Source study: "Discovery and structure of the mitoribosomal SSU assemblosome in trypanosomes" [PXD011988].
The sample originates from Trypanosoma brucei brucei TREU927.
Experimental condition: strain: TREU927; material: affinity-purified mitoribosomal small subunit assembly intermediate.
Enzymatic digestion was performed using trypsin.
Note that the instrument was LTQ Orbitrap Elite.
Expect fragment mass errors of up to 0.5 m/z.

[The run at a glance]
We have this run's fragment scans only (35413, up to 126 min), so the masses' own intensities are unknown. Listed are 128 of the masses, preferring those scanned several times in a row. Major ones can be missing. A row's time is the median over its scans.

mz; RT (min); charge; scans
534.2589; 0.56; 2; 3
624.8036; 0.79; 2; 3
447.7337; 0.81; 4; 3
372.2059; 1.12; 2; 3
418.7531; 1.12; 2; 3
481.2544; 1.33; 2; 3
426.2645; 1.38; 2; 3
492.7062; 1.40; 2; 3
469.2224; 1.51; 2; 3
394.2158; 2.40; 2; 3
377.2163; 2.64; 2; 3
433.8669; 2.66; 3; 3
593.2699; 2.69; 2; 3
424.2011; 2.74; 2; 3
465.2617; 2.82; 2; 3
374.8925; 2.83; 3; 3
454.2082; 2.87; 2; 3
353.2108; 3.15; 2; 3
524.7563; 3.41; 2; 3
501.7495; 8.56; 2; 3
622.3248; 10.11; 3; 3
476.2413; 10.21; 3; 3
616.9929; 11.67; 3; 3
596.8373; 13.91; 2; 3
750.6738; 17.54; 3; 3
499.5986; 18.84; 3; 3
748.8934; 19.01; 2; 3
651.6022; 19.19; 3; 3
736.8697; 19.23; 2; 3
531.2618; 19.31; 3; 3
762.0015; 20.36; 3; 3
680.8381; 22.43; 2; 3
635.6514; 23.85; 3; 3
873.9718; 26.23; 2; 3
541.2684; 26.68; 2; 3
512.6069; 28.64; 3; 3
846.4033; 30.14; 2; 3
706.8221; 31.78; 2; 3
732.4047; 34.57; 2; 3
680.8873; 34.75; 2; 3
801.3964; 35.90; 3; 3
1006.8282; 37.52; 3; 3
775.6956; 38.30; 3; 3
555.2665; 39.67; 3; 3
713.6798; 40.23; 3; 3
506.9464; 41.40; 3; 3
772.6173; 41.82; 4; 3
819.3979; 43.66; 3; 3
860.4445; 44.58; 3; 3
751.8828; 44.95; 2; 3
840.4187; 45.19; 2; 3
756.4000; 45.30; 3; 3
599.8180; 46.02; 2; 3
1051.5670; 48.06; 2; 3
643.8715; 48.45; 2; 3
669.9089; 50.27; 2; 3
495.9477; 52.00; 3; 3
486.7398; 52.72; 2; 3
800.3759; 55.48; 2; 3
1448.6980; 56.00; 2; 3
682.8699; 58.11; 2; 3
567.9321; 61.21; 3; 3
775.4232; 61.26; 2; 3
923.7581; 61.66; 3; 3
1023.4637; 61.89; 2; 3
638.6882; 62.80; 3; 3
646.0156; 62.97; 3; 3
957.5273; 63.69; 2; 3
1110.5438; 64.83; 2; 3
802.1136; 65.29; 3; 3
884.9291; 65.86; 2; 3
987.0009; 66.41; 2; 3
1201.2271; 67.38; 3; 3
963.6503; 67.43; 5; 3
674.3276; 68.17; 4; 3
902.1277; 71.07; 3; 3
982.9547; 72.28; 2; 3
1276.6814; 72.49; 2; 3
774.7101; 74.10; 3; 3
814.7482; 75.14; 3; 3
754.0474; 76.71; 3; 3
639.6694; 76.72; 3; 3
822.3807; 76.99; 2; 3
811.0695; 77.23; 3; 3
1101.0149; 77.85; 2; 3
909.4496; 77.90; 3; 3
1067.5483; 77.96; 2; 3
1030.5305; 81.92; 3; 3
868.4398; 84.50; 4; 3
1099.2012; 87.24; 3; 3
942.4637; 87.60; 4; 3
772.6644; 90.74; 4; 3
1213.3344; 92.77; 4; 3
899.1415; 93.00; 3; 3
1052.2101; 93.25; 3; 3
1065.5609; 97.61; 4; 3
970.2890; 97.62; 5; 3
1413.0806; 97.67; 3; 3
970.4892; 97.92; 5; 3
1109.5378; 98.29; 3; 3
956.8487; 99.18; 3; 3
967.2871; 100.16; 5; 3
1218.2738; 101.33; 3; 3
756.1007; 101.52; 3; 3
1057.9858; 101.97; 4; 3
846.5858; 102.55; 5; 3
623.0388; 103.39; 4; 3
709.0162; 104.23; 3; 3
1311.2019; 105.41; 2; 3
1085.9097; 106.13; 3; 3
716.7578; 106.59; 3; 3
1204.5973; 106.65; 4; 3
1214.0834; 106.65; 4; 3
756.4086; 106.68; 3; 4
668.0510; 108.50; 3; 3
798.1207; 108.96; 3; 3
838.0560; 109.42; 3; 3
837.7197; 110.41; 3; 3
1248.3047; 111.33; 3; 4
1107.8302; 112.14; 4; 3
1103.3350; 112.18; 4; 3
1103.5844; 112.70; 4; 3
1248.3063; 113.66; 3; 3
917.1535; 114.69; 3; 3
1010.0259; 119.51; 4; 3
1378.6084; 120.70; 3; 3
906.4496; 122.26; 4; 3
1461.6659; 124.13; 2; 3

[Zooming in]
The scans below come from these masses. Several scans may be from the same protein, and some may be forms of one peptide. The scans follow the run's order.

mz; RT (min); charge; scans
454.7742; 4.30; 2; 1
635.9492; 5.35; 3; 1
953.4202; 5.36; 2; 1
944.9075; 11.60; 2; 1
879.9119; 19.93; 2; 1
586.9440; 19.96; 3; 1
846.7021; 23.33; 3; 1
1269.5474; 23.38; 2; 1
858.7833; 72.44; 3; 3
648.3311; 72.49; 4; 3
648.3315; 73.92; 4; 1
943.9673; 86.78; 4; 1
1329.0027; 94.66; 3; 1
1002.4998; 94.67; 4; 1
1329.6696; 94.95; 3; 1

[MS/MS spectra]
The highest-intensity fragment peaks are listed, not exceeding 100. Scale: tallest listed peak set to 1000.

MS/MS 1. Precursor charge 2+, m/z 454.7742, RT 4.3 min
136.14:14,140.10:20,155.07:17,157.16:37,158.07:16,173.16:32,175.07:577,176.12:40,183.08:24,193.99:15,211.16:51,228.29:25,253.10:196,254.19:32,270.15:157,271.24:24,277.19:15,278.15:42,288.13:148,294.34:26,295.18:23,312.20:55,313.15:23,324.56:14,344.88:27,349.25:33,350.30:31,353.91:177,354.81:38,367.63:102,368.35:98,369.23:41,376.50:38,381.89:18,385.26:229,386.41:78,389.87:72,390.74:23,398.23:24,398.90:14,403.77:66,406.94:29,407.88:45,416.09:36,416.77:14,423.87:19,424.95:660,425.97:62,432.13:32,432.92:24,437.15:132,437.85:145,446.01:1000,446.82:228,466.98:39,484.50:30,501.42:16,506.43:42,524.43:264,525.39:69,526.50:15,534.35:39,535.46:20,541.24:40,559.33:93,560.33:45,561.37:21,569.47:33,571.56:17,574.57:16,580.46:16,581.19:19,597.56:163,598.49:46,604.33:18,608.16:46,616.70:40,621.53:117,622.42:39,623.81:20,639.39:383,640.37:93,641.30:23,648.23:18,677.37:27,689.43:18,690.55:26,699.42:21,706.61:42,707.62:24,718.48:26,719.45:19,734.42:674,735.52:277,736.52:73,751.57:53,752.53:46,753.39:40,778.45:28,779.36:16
Matched peaks: 157.16: y1-H2O; 175.07: y1; 253.10: b2-NH3; 270.15: b2; 312.20: y2; 368.35: b3-NH3; 385.26: b3; 386.41: b3 M+1; 424.95: y3; 425.97: y3 M+1; 446.01: parent-H2O++; 524.43: y4; 525.39: y4 M+1; 597.56: b5; 598.49: b5 M+1; 639.39: y5; 640.37: y5 M+1; 734.42: b6; 735.52: b6 M+1; 778.45: y6-NH3; 779.36: y6-NH3 M+1
Peptide: LRDVLHR - 0.99
Source protein: Ribosomal protein L30 ferredoxin-like fold domain-containing protein (Tb09.211.0230, Q38ED8)

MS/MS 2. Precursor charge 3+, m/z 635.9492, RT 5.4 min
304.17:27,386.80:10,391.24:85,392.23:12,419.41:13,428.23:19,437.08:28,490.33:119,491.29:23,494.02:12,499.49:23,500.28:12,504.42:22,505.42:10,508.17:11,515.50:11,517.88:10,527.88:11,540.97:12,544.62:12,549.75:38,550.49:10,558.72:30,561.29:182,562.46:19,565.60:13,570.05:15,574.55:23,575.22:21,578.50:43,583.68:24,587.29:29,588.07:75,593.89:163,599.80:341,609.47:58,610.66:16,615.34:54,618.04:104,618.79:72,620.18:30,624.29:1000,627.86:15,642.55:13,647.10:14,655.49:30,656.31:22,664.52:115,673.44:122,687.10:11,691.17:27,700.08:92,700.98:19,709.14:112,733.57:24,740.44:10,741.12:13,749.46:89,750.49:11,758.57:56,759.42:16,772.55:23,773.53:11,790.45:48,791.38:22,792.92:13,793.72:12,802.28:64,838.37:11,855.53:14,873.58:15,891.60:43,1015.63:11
Matched peaks: 304.17: y2; 391.24: y3; 392.23: y3 M+1; 490.33: y4; 491.29: y4 M+1; 558.72: b10++; 561.29: y5; 562.46: y5 M+1; 587.29: b11++; 615.34: y6-NH3; 664.52: b13-H2O++; 673.44: b13++; 700.08: b14-H2O++; 709.14: b14++; 733.57: y7; 749.46: b15-H2O++; 758.57: b15++; 790.45: y8; 791.38: y8 M+1; 891.60: y9
Peptide: QNHVSSDSC[Carbamidomethyl]TGTAAVSER - 0.99
Source protein: Treble clef zinc finger domain-containing protein (TB927.1.1730, Q4GZ46)

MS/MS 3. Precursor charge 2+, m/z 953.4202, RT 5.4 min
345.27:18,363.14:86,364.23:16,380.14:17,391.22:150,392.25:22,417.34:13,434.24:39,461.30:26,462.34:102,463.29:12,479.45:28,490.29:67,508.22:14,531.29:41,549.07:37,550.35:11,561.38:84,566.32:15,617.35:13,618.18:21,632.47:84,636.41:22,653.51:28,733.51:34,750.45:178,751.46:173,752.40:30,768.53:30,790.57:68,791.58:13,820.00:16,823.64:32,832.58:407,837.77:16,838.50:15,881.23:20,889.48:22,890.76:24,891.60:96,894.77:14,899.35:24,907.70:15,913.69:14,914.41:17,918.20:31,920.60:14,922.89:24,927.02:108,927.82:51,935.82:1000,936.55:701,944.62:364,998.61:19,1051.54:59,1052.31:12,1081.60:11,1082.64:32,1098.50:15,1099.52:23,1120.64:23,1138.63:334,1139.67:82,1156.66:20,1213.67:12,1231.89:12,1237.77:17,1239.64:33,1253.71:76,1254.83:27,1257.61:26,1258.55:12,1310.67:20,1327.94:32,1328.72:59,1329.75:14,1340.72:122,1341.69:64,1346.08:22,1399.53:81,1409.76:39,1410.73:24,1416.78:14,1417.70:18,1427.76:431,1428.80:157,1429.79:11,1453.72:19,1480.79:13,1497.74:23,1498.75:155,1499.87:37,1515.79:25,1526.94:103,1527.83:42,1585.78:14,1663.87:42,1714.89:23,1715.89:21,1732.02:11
Same neutral mass as scan 2, at another charge and at about the same time. Shared peaks include scan 2's y3, y4, y5, y7, y8 and y9.
Matched peaks: 363.14: b3-NH3; 364.23: b3-NH3 M+1; 391.22: y3; 392.25: y3 M+1; 461.30: b4-H2O; 462.34: b4-NH3; 463.29: b4-NH3 M+1; 479.45: b4; 490.29: y4; 561.38: y5; 632.47: y6; 636.41: b6-NH3; 653.51: b6; 733.51: y7; 750.45: b7-H2O; 768.53: b7; 790.57: y8; 791.58: y8 M+1; 832.58: y16++; 889.48: y17++; 891.60: y9; 944.62: parent-H2O++; 1051.54: y10; 1099.52: b10-NH3; 1120.64: y11-H2O; 1138.63: y11; 1139.67: y11 M+1; 1253.71: y12; 1254.83: y12 M+1; 1257.61: b12-NH3; 1258.55: b12-NH3 M+1; 1328.72: b13-NH3; 1329.75: b13-NH3 M+1; 1340.72: y13; 1341.69: y13 M+1; 1409.76: y14-H2O; 1427.76: y14; 1428.80: y14 M+1; 1497.74: b15-H2O; 1498.75: b15-NH3; 1499.87: b15-NH3 M+1; 1515.79: b15; 1526.94: y15; 1527.83: y15 M+1; 1663.87: y16; 1714.89: b17-NH3; 1715.89: b17-NH3 M+1
Peptide: QNHVSSDSC[Carbamidomethyl]TGTAAVSER - 0.99
Source protein: Treble clef zinc finger domain-containing protein (TB927.1.1730, Q4GZ46)

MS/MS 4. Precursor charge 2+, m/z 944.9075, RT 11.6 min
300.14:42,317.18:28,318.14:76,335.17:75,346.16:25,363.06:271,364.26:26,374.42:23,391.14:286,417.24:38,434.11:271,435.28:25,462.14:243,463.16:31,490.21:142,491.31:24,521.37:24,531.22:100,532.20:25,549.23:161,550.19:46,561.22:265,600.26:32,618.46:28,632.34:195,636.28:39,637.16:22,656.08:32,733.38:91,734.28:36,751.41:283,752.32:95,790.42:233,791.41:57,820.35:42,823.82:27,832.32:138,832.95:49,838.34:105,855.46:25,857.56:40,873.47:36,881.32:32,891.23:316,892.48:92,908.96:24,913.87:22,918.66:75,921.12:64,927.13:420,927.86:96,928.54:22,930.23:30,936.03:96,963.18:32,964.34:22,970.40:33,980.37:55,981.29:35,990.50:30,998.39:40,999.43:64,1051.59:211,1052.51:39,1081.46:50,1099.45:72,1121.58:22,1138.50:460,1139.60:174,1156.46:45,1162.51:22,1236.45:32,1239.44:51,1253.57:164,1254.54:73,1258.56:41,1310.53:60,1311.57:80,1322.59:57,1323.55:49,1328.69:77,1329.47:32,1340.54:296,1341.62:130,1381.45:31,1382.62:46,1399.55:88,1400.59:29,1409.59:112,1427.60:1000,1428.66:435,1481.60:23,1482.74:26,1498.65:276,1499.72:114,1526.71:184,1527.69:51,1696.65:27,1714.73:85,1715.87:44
Relative to scan 2, the neutral mass is about 17.03 Da lighter. The peaks in common include that scan's y3, y4, y5, y7, y8 and y9.
Matched peaks: 335.17: a3; 346.16: b3-NH3; 363.06: b3; 391.14: y3; 434.11: a4; 462.14: b4; 463.16: b4 M+1; 490.21: y4; 491.31: y4 M+1; 531.22: b5-H2O; 549.23: b5; 550.19: b5 M+1; 561.22: y5; 632.34: y6; 636.28: b6; 637.16: b6 M+1; 733.38: y7; 751.41: b7; 752.32: b7 M+1; 790.42: y8; 791.41: y8 M+1; 820.35: b8-H2O; 832.32: y16++; 838.34: b8; 873.47: y9-H2O; 891.23: y9; 936.03: parent-H2O++; 970.40: a9; 980.37: b9-H2O; 998.39: b9; 1051.59: y10; 1052.51: y10 M+1; 1081.46: b10-H2O; 1099.45: b10; 1138.50: y11; 1139.60: y11 M+1; 1156.46: b11; 1236.45: y12-NH3; 1239.44: b12-H2O; 1253.57: y12; 1254.54: y12 M+1; 1310.53: b13-H2O; 1311.57: b13-NH3; 1322.59: y13-H2O; 1340.54: y13; 1341.62: y13 M+1; 1381.45: b14-H2O; 1399.55: b14; 1400.59: b14 M+1; 1409.59: y14-H2O; 1427.60: y14; 1428.66: y14 M+1; 1481.60: b15-NH3; 1482.74: b15-NH3 M+1; 1498.65: b15; 1499.72: b15 M+1; 1526.71: y15; 1527.69: y15 M+1; 1696.65: b17-H2O; 1714.73: b17; 1715.87: b17 M+1
Peptide: [Gln->pyro-Glu]-QNHVSSDSC[Carbamidomethyl]TGTAAVSER - 0.99
Source protein: Treble clef zinc finger domain-containing protein (TB927.1.1730, Q4GZ46)

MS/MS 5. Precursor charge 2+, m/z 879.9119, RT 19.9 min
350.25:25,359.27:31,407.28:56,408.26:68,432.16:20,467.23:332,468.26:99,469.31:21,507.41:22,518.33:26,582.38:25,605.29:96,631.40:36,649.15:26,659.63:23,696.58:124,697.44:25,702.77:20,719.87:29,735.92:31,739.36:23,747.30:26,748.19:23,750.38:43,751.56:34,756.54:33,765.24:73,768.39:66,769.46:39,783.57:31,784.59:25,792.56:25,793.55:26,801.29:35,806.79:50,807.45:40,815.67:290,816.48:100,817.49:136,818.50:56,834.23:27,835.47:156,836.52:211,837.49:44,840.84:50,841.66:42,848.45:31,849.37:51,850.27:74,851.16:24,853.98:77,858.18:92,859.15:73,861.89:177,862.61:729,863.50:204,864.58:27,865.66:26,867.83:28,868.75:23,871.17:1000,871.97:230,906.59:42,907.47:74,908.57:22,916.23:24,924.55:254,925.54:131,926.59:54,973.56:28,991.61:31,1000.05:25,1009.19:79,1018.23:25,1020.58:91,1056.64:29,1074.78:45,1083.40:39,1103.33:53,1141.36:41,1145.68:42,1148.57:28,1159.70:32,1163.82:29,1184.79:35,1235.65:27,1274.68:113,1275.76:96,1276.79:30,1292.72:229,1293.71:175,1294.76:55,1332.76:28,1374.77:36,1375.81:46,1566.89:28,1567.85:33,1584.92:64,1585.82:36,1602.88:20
Matched peaks: 350.25: b3-H2O; 467.23: y3; 468.26: y3 M+1; 518.33: b5-H2O; 582.38: y4; 631.40: b6-H2O; 696.58: y11++; 750.38: y5-H2O; 768.39: y5; 769.46: y5 M+1; 815.67: y13++; 817.49: b8-H2O; 818.50: b8-H2O M+1; 835.47: b8; 871.17: parent-H2O++; 906.59: y6-H2O; 907.47: y6-NH3; 908.57: y6-NH3 M+1; 924.55: y6; 925.54: y6 M+1; 973.56: b9-H2O; 991.61: b9; 1159.70: b10-H2O; 1274.68: b11-H2O; 1275.76: b11-H2O M+1; 1292.72: b11; 1293.71: b11 M+1; 1374.77: y11-NH3; 1566.89: b13-H2O; 1567.85: b13-NH3; 1584.92: b13; 1585.82: b13 M+1
Peptide: ETHPAIADRWDYER - 0.99
Source protein: Treble clef zinc finger domain-containing protein (TB927.1.1730, Q4GZ46)

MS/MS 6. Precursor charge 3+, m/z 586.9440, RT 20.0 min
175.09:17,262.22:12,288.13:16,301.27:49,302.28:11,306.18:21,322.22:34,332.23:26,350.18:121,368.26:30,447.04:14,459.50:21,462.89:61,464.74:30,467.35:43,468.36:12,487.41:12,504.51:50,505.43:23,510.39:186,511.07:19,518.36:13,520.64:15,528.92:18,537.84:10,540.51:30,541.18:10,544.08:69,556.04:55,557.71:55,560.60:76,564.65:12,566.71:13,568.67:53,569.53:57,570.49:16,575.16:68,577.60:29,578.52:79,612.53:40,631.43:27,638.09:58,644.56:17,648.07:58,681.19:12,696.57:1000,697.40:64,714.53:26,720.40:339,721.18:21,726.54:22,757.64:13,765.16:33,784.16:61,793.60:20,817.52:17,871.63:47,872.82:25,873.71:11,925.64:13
Matched peaks: 350.18: b3-H2O; 368.26: b3; 467.35: y3; 468.36: y3 M+1; 510.39: y12+++; 556.04: y8++; 612.53: y9++; 648.07: y10++; 696.57: y11++; 720.40: b7; 765.16: y12++
Peptide: ETHPAIADRWDYER - 0.99
Source protein: Treble clef zinc finger domain-containing protein (TB927.1.1730, Q4GZ46)

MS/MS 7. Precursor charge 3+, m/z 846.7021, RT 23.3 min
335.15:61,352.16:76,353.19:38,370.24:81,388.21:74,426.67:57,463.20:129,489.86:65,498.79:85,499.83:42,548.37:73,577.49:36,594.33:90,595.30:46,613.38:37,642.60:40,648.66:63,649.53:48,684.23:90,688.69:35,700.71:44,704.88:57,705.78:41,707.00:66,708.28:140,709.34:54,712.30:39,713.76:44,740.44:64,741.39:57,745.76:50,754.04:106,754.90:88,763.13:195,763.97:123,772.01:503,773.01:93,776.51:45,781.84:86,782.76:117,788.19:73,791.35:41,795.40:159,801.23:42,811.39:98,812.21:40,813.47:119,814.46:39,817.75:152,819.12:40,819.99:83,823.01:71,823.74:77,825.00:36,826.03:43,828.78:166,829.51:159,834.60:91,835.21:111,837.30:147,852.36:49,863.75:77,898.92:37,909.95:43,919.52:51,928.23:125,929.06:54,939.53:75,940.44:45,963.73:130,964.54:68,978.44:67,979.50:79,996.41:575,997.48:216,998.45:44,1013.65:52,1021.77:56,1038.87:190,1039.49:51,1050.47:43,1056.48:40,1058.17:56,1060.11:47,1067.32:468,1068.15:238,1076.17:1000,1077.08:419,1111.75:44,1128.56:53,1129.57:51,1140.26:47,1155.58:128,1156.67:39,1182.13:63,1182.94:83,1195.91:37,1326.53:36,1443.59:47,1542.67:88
Matched peaks: 335.15: y2; 370.24: b5-H2O; 388.21: b5; 426.67: y7++; 463.20: y3; 498.79: y9++; 594.33: y4; 613.38: b8; 684.23: b9; 708.28: y5; 709.34: y5 M+1; 763.13: b17-H2O++ or y14++; 772.01: b17++; 795.40: y6 or b10-H2O; 813.47: b10; 814.46: b10 M+1; 819.99: y15++; 852.36: y7; 928.23: y17++; 939.53: y8; 940.44: y8 M+1; 963.73: y18++; 978.44: y9-H2O; 996.41: y9; 997.48: y9 M+1; 1013.65: b12; 1038.87: b23++; 1067.32: y21-H2O++ or y21-NH3++; 1076.17: y21++; 1128.56: b13; 1182.94: b25++; 1443.59: b16; 1542.67: b17
Peptide: ASTGAPGAAESLDNSNVGSGSNMQC[Carbamidomethyl]R - 0.99
Source protein: Treble clef zinc finger domain-containing protein (TB927.1.1730, Q4GZ46)

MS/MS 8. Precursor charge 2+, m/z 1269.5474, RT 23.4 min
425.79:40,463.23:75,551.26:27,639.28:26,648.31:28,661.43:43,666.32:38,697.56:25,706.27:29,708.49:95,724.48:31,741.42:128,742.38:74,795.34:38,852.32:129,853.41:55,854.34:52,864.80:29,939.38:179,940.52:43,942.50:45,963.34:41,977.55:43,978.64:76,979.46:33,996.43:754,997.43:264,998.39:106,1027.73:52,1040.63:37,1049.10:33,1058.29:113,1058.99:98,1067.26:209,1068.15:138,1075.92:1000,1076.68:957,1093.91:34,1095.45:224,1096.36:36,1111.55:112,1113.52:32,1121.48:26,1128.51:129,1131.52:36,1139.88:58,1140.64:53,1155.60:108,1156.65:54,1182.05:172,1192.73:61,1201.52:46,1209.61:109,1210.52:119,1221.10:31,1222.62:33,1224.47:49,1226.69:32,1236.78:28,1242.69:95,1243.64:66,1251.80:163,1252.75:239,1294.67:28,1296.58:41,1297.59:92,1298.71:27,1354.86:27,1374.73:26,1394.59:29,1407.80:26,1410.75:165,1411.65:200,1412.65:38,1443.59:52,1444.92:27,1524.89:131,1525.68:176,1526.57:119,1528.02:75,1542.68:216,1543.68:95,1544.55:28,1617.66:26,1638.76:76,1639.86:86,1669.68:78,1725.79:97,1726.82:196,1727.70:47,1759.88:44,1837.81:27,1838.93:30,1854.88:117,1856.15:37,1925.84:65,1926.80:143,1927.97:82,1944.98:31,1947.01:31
Same neutral mass as scan 7, at another charge and at about the same time. The peaks in common include that scan's b16, b17, y3, y5, y7, y8, y9 and y21++.
Matched peaks: 463.23: y3; 666.32: b9-H2O; 708.49: y5; 852.32: y7; 853.41: y7 M+1; 939.38: y8; 940.52: y8 M+1; 996.43: y9; 997.43: y9 M+1; 1075.92: y21++; 1095.45: y10; 1096.36: y10 M+1; 1111.55: y22++; 1128.51: b13; 1209.61: y11; 1224.47: b14-H2O; 1242.69: b14; 1243.64: b14 M+1; 1296.58: y12; 1410.75: y13; 1443.59: b16; 1525.68: y14 or b17-NH3; 1542.68: b17; 1543.68: b17 M+1; 1638.76: y15; 1639.86: y15 M+1; 1669.68: b19-NH3; 1725.79: y16 or b20-H2O; 1726.82: b20-NH3; 1727.70: b20-NH3 M+1; 1837.81: y17-NH3; 1838.93: y17-NH3 M+1; 1854.88: y17; 1925.84: y18; 1926.80: b22-H2O; 1927.97: b22-H2O M+1; 1944.98: b22
Peptide: ASTGAPGAAESLDNSNVGSGSNMQC[Carbamidomethyl]R - 0.99
Source protein: Treble clef zinc finger domain-containing protein (TB927.1.1730, Q4GZ46)

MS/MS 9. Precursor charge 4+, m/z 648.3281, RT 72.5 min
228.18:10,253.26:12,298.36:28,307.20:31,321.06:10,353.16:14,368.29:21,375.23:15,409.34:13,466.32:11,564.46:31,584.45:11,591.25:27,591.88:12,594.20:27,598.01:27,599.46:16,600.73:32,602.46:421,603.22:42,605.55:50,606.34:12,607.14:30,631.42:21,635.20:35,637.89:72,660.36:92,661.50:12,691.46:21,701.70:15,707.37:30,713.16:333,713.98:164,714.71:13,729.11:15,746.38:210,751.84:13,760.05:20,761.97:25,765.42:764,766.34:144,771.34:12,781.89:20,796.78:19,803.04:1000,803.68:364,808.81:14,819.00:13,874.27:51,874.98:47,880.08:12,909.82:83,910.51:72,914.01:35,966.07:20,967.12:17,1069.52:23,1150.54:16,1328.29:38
Matched peaks: 298.36: b3; 637.89: y17+++; 660.36: y6; 661.50: y6 M+1; 713.16: y19+++; 746.38: y20+++; 765.42: y21+++; 803.04: y22+++; 909.82: b17++; 966.07: b18++
Peptide: ALIGVPEHISFTDLASQLPPSFGR, carrying a calcium ion in place of two protons (+37.947 Da) at an undetermined site - 0.40
Source protein: Ribosomal protein L30 ferredoxin-like fold domain-containing protein (Tb09.211.0230, Q38ED8), if the peptide is right

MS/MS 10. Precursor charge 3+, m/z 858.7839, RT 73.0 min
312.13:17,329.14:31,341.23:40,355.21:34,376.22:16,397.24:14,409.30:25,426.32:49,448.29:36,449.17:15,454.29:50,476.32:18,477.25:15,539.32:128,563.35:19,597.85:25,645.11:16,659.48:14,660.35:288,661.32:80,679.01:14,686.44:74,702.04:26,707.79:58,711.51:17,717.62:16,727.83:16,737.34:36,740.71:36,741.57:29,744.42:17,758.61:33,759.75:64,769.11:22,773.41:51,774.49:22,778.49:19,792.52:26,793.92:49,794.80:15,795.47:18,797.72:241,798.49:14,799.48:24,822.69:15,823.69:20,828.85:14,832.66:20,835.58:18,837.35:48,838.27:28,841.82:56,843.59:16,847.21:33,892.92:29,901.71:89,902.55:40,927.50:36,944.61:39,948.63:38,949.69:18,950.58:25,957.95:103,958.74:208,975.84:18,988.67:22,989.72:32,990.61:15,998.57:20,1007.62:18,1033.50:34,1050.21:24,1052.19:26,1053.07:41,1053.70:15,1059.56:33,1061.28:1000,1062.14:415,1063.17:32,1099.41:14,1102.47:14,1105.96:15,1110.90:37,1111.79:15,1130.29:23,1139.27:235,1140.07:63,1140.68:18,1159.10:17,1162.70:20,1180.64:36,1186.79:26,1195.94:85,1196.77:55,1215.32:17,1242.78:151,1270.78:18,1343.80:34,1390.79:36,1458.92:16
Matched peaks: 355.21: b4; 448.29: y4-H2O; 449.17: y4-H2O M+1; 454.29: b5; 660.35: y6; 661.32: y6 M+1; 758.61: b14++; 773.41: y7; 774.49: y7 M+1; 793.92: b15++; 797.72: y22+++; 901.71: b17++ or y8; 957.95: b18++; 988.67: y9; 1059.56: y10; 1061.28: y19++; 1139.27: y21++; 1195.94: y22++
Peptide: ALIGVPEHISFTDLASQLPPSFGR and a sodium ion in place of a proton (+21.982 Da), position not fixed by the fragments - 0.90
Source protein: Ribosomal protein L30 ferredoxin-like fold domain-containing protein (Tb09.211.0230, Q38ED8)

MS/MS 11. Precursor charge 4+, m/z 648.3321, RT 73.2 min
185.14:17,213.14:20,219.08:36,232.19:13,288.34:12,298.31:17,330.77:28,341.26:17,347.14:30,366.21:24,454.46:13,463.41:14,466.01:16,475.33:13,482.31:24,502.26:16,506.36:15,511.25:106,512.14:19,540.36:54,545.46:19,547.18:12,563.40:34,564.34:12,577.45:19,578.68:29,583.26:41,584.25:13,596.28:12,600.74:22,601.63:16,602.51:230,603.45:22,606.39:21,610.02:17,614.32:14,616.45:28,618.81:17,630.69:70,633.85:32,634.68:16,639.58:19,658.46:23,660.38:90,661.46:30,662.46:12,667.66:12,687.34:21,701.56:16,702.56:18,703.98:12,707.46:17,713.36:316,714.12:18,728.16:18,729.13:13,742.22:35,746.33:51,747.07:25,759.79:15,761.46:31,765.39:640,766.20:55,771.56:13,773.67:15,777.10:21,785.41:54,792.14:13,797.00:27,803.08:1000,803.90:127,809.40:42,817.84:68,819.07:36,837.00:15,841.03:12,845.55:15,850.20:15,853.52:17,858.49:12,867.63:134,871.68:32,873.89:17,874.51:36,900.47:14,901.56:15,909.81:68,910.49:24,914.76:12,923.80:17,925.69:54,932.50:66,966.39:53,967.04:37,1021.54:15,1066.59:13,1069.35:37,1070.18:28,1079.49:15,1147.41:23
Matched peaks: 330.77: y6++; 563.40: y5; 564.34: y5 M+1; 660.38: y6; 661.46: y6 M+1; 713.36: y19+++; 765.39: y21+++; 803.08: y22+++
Peptide: ALIGVPEHISFTDLASQLPPSFGR plus a potassium ion in place of a proton (+37.956 Da), site not determined - 0.90
Source protein: Ribosomal protein L30 ferredoxin-like fold domain-containing protein (Tb09.211.0230, Q38ED8)

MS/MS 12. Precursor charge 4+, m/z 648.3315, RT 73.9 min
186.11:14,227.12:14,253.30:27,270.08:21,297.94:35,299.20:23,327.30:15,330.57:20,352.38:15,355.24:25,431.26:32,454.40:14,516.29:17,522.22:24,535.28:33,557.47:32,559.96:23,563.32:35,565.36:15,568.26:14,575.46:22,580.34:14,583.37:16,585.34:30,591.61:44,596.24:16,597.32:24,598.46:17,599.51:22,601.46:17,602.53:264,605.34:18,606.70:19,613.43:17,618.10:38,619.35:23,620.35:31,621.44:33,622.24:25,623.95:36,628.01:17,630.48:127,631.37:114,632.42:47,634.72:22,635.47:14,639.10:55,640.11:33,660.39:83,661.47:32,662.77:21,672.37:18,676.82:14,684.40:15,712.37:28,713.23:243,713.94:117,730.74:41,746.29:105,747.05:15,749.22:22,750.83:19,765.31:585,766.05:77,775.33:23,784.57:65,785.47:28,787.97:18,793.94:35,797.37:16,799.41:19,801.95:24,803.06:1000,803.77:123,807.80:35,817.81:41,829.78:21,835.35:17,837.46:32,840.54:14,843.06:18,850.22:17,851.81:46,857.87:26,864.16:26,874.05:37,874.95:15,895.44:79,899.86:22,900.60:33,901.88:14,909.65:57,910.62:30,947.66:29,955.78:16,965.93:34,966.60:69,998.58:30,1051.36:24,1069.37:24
The same precursor as scan 11. The peaks in common include that scan's y5, y6, y19+++, y21+++ and y22+++.
Matched peaks: 355.24: b4; 563.32: y5; 660.39: y6; 661.47: y6 M+1; 713.23: y19+++; 713.94: y13++; 746.29: y20+++; 765.31: y21+++; 801.95: b15++; 803.06: y22+++
Peptide: ALIGVPEHISFTDLASQLPPSFGR with a potassium ion in place of a proton (+37.956 Da); the site is not settled - 0.90
Source protein: Ribosomal protein L30 ferredoxin-like fold domain-containing protein (Tb09.211.0230, Q38ED8)

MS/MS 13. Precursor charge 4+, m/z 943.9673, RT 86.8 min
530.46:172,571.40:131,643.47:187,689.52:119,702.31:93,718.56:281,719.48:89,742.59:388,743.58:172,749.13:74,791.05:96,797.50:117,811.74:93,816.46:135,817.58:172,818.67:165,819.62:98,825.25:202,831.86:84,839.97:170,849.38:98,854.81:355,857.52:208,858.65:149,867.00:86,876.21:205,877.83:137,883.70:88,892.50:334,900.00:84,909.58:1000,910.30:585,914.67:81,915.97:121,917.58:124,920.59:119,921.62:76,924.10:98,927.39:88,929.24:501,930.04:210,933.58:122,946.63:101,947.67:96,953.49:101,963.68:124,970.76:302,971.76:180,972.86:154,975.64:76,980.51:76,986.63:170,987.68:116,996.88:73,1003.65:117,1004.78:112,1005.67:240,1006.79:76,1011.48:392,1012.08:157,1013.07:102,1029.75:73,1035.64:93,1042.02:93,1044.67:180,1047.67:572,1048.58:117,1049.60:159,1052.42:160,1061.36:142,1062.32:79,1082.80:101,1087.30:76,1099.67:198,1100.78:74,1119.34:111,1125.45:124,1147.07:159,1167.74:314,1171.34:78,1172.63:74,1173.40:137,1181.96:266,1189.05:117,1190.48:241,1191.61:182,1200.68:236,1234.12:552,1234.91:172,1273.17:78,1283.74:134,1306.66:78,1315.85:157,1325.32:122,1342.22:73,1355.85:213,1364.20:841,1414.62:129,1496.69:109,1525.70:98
Matched peaks: 530.46: y4; 571.40: b5; 643.47: y5; 718.56: b6; 719.48: b6 M+1; 742.59: y6; 743.58: y6 M+1; 817.58: b7; 857.52: y7; 876.21: y15++; 946.63: b8; 970.76: y8; 971.76: y8 M+1; 996.88: y17++; 1012.08: b17++; 1029.75: b9-H2O; 1047.67: b9; 1048.58: b9 M+1; 1061.36: y18++; 1099.67: y9; 1100.78: y9 M+1; 1283.74: y11
Peptide: RPVFAFVETPYSEEEQLEAQTALELDVLQQVR plus a potassium ion in place of a proton (+37.956 Da), site not determined - 0.90
Source protein: Treble clef zinc finger domain-containing protein (TB927.1.1730, Q4GZ46)

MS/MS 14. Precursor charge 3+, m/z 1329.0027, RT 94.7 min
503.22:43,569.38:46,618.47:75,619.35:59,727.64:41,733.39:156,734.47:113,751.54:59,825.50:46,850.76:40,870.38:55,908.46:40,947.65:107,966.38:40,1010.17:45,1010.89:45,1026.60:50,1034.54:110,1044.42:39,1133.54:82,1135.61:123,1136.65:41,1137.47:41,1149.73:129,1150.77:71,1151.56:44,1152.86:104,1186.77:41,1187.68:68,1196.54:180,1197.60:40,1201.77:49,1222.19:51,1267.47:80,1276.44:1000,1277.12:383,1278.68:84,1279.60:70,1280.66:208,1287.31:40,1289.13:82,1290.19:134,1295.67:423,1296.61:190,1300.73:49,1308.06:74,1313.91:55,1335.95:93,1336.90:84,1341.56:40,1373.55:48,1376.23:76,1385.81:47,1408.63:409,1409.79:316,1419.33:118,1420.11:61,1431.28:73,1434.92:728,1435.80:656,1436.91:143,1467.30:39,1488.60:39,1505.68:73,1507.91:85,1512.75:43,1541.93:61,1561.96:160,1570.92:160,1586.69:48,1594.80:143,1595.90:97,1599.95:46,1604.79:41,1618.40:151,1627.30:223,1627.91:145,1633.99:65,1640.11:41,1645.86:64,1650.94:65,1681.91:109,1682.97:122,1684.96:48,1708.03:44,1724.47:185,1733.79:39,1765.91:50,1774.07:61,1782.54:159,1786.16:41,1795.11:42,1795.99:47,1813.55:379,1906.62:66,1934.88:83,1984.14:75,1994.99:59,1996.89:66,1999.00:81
Matched peaks: 733.39: y5; 751.54: b7; 947.65: y7; 1034.54: y8; 1135.61: y9; 1136.65: y9 M+1; 1149.73: b11; 1150.77: b11 M+1; 1152.86: b21++; 1196.54: b22++; 1276.44: y22++; 1278.68: y10-NH3; 1279.60: y10-NH3 M+1; 1289.13: b24++; 1295.67: y10; 1296.61: y10 M+1; 1408.63: y11; 1409.79: y11 M+1; 1434.92: b13; 1435.80: b13 M+1; 1467.30: b27-H2O++; 1507.91: y12; 1594.80: y13; 1595.90: y13 M+1; 1627.30: b30++; 1681.91: y14; 1682.97: y14 M+1; 1774.07: b16
Peptide: LAVVRPDLVGEWVPELNDSDVSSVLC[Carbamidomethyl]TSTIDAWWR - 0.90
Source protein: Treble clef zinc finger domain-containing protein (TB927.1.1730, Q4GZ46)

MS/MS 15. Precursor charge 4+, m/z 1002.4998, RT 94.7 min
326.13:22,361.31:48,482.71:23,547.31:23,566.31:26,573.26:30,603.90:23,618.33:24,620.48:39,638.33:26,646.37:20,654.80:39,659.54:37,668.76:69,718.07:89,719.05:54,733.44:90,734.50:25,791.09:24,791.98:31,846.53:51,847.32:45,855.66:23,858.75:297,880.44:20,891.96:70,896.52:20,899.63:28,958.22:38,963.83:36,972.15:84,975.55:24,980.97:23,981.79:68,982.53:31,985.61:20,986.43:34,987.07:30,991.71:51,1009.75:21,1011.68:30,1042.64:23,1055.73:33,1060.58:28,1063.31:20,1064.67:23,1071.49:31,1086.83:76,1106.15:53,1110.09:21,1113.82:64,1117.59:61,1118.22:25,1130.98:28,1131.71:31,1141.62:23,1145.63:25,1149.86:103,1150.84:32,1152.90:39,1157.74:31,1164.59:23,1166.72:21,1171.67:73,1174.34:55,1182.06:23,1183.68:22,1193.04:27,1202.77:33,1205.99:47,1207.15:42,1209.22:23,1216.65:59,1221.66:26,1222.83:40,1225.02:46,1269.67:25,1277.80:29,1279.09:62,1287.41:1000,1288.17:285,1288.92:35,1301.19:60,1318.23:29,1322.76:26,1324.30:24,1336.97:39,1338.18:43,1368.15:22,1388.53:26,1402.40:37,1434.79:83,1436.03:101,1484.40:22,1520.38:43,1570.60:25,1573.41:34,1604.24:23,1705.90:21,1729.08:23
Matched peaks: 361.31: y2; 547.31: y3; 618.33: y4; 718.07: b13++; 733.44: y5; 846.53: y6; 963.83: b9; 1060.58: y18++; 1131.71: b11-H2O; 1149.86: b11; 1150.84: b11 M+1; 1287.41: y22++; 1434.79: b13
Peptide: LAVVRPDLVGEWVPELNDSDVSSVLC[Carbamidomethyl]TSTIDAWWR with a sodium ion in place of a proton (+21.982 Da); the site is not settled - 0.40
Source protein: Treble clef zinc finger domain-containing protein (TB927.1.1730, Q4GZ46), if the peptide is right

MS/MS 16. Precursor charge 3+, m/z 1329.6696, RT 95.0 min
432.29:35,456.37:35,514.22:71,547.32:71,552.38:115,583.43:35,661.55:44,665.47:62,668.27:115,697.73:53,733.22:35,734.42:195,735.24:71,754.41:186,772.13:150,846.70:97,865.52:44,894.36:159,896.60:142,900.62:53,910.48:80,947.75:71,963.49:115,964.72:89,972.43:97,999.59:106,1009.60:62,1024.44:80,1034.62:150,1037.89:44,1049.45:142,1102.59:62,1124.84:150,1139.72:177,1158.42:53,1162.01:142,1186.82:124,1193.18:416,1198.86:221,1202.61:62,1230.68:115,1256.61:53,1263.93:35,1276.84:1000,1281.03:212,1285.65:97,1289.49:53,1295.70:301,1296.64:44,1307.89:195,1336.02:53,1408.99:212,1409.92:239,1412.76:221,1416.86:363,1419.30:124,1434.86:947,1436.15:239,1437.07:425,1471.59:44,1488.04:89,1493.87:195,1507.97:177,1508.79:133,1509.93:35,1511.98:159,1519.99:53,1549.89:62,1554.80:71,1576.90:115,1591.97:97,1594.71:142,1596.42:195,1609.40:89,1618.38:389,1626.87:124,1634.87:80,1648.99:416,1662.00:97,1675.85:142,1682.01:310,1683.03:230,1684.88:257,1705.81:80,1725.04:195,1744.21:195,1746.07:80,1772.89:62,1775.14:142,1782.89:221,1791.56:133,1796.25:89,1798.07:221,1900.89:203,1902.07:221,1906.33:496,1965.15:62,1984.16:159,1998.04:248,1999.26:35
Matched peaks: 547.32: y3; 754.41: y12++; 846.70: y6 or b8-H2O; 947.75: y7; 1034.62: y8; 1049.45: y18++; 1276.84: y22++; 1281.03: b24-H2O++; 1295.70: y10; 1296.64: y10 M+1; 1307.89: a12; 1336.02: b12; 1408.99: y11; 1416.86: b13-H2O; 1419.30: y24++; 1434.86: b13; 1507.97: y12; 1508.79: y12 M+1; 1576.90: y13-H2O; 1594.71: y13; 1609.40: y28-H2O++; 1618.38: y28++; 1675.85: y29++ or b31-H2O++; 1682.01: y14; 1683.03: y14 M+1; 1684.88: b31++; 1746.07: a16; 1906.33: b34++
Peptide: LAVVRPDLVGEWVPELN[Deamidated]DSDVSSVLC[Carbamidomethyl]TSTIDAWWR selected as M+1 - 0.55 / LAVVRPDLVGEWVPELNDSDVSSVLC[Carbamidomethyl]TSTIDAWWR selected as M+2 - 0.35
Either deamidation, or the instrument picked a heavier isotope.
Source protein: Treble clef zinc finger domain-containing protein (TB927.1.1730, Q4GZ46)

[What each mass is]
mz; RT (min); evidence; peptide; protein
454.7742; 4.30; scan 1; LRDVLHR; Ribosomal protein L30 ferredoxin-like fold domain-containing protein (Q38ED8)
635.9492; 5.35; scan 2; QNHVSSDSC[Carbamidomethyl]TGTAAVSER; Treble clef zinc finger domain-containing protein (Q4GZ46)
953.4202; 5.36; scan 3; QNHVSSDSC[Carbamidomethyl]TGTAAVSER; Treble clef zinc finger domain-containing protein (Q4GZ46)
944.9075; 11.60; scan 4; [Gln->pyro-Glu]-QNHVSSDSC[Carbamidomethyl]TGTAAVSER; Treble clef zinc finger domain-containing protein (Q4GZ46)
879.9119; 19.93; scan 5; ETHPAIADRWDYER; Treble clef zinc finger domain-containing protein (Q4GZ46)
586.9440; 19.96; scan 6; ETHPAIADRWDYER; Treble clef zinc finger domain-containing protein (Q4GZ46)
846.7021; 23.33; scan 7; ASTGAPGAAESLDNSNVGSGSNMQC[Carbamidomethyl]R; Treble clef zinc finger domain-containing protein (Q4GZ46)
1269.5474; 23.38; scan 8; ASTGAPGAAESLDNSNVGSGSNMQC[Carbamidomethyl]R; Treble clef zinc finger domain-containing protein (Q4GZ46)
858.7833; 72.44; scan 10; ALIGVPEHISFTDLASQLPPSFGR and a sodium ion in place of a proton (+21.982 Da), position not fixed by the fragments; Ribosomal protein L30 ferredoxin-like fold domain-containing protein (Q38ED8)
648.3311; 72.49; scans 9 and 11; ALIGVPEHISFTDLASQLPPSFGR with a potassium ion in place of a proton (+37.956 Da) (unlocalised); Ribosomal protein L30 ferredoxin-like fold domain-containing protein (Q38ED8)
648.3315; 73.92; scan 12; ALIGVPEHISFTDLASQLPPSFGR + a potassium ion in place of a proton (+37.956 Da) (site open); Ribosomal protein L30 ferredoxin-like fold domain-containing protein (Q38ED8)
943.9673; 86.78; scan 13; RPVFAFVETPYSEEEQLEAQTALELDVLQQVR plus a potassium ion in place of a proton (+37.956 Da), site not determined; Treble clef zinc finger domain-containing protein (Q4GZ46)
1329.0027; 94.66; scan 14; LAVVRPDLVGEWVPELNDSDVSSVLC[Carbamidomethyl]TSTIDAWWR; Treble clef zinc finger domain-containing protein (Q4GZ46)
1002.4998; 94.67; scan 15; LAVVRPDLVGEWVPELNDSDVSSVLC[Carbamidomethyl]TSTIDAWWR, carrying a sodium ion in place of a proton (+21.982 Da) at an undetermined site (only a guess); Treble clef zinc finger domain-containing protein (Q4GZ46), if the peptide is right
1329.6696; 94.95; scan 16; LAVVRPDLVGEWVPELN[Deamidated]DSDVSSVLC[Carbamidomethyl]TSTIDAWWR selected as M+1 (uncertain); Treble clef zinc finger domain-containing protein (Q4GZ46)

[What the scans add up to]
- Scans 1, 10, 11 and 12: 2 peptides of Ribosomal protein L30 ferredoxin-like fold domain-containing protein (Tb09.211.0230, Q38ED8). These scans cover residues 128-151 and 174-180 of its 218 residues. Scan 9 may belong here too.
- Scans 2, 3, 4, 5, 6, 7, 8, 13, 14 and 16: 5 peptides of Treble clef zinc finger domain-containing protein (TB927.1.1730, Q4GZ46). These scans cover residues 48-73, 80-114, 147-164, 175-188 and 222-253 of its 693 residues. Scan 15 may belong here too.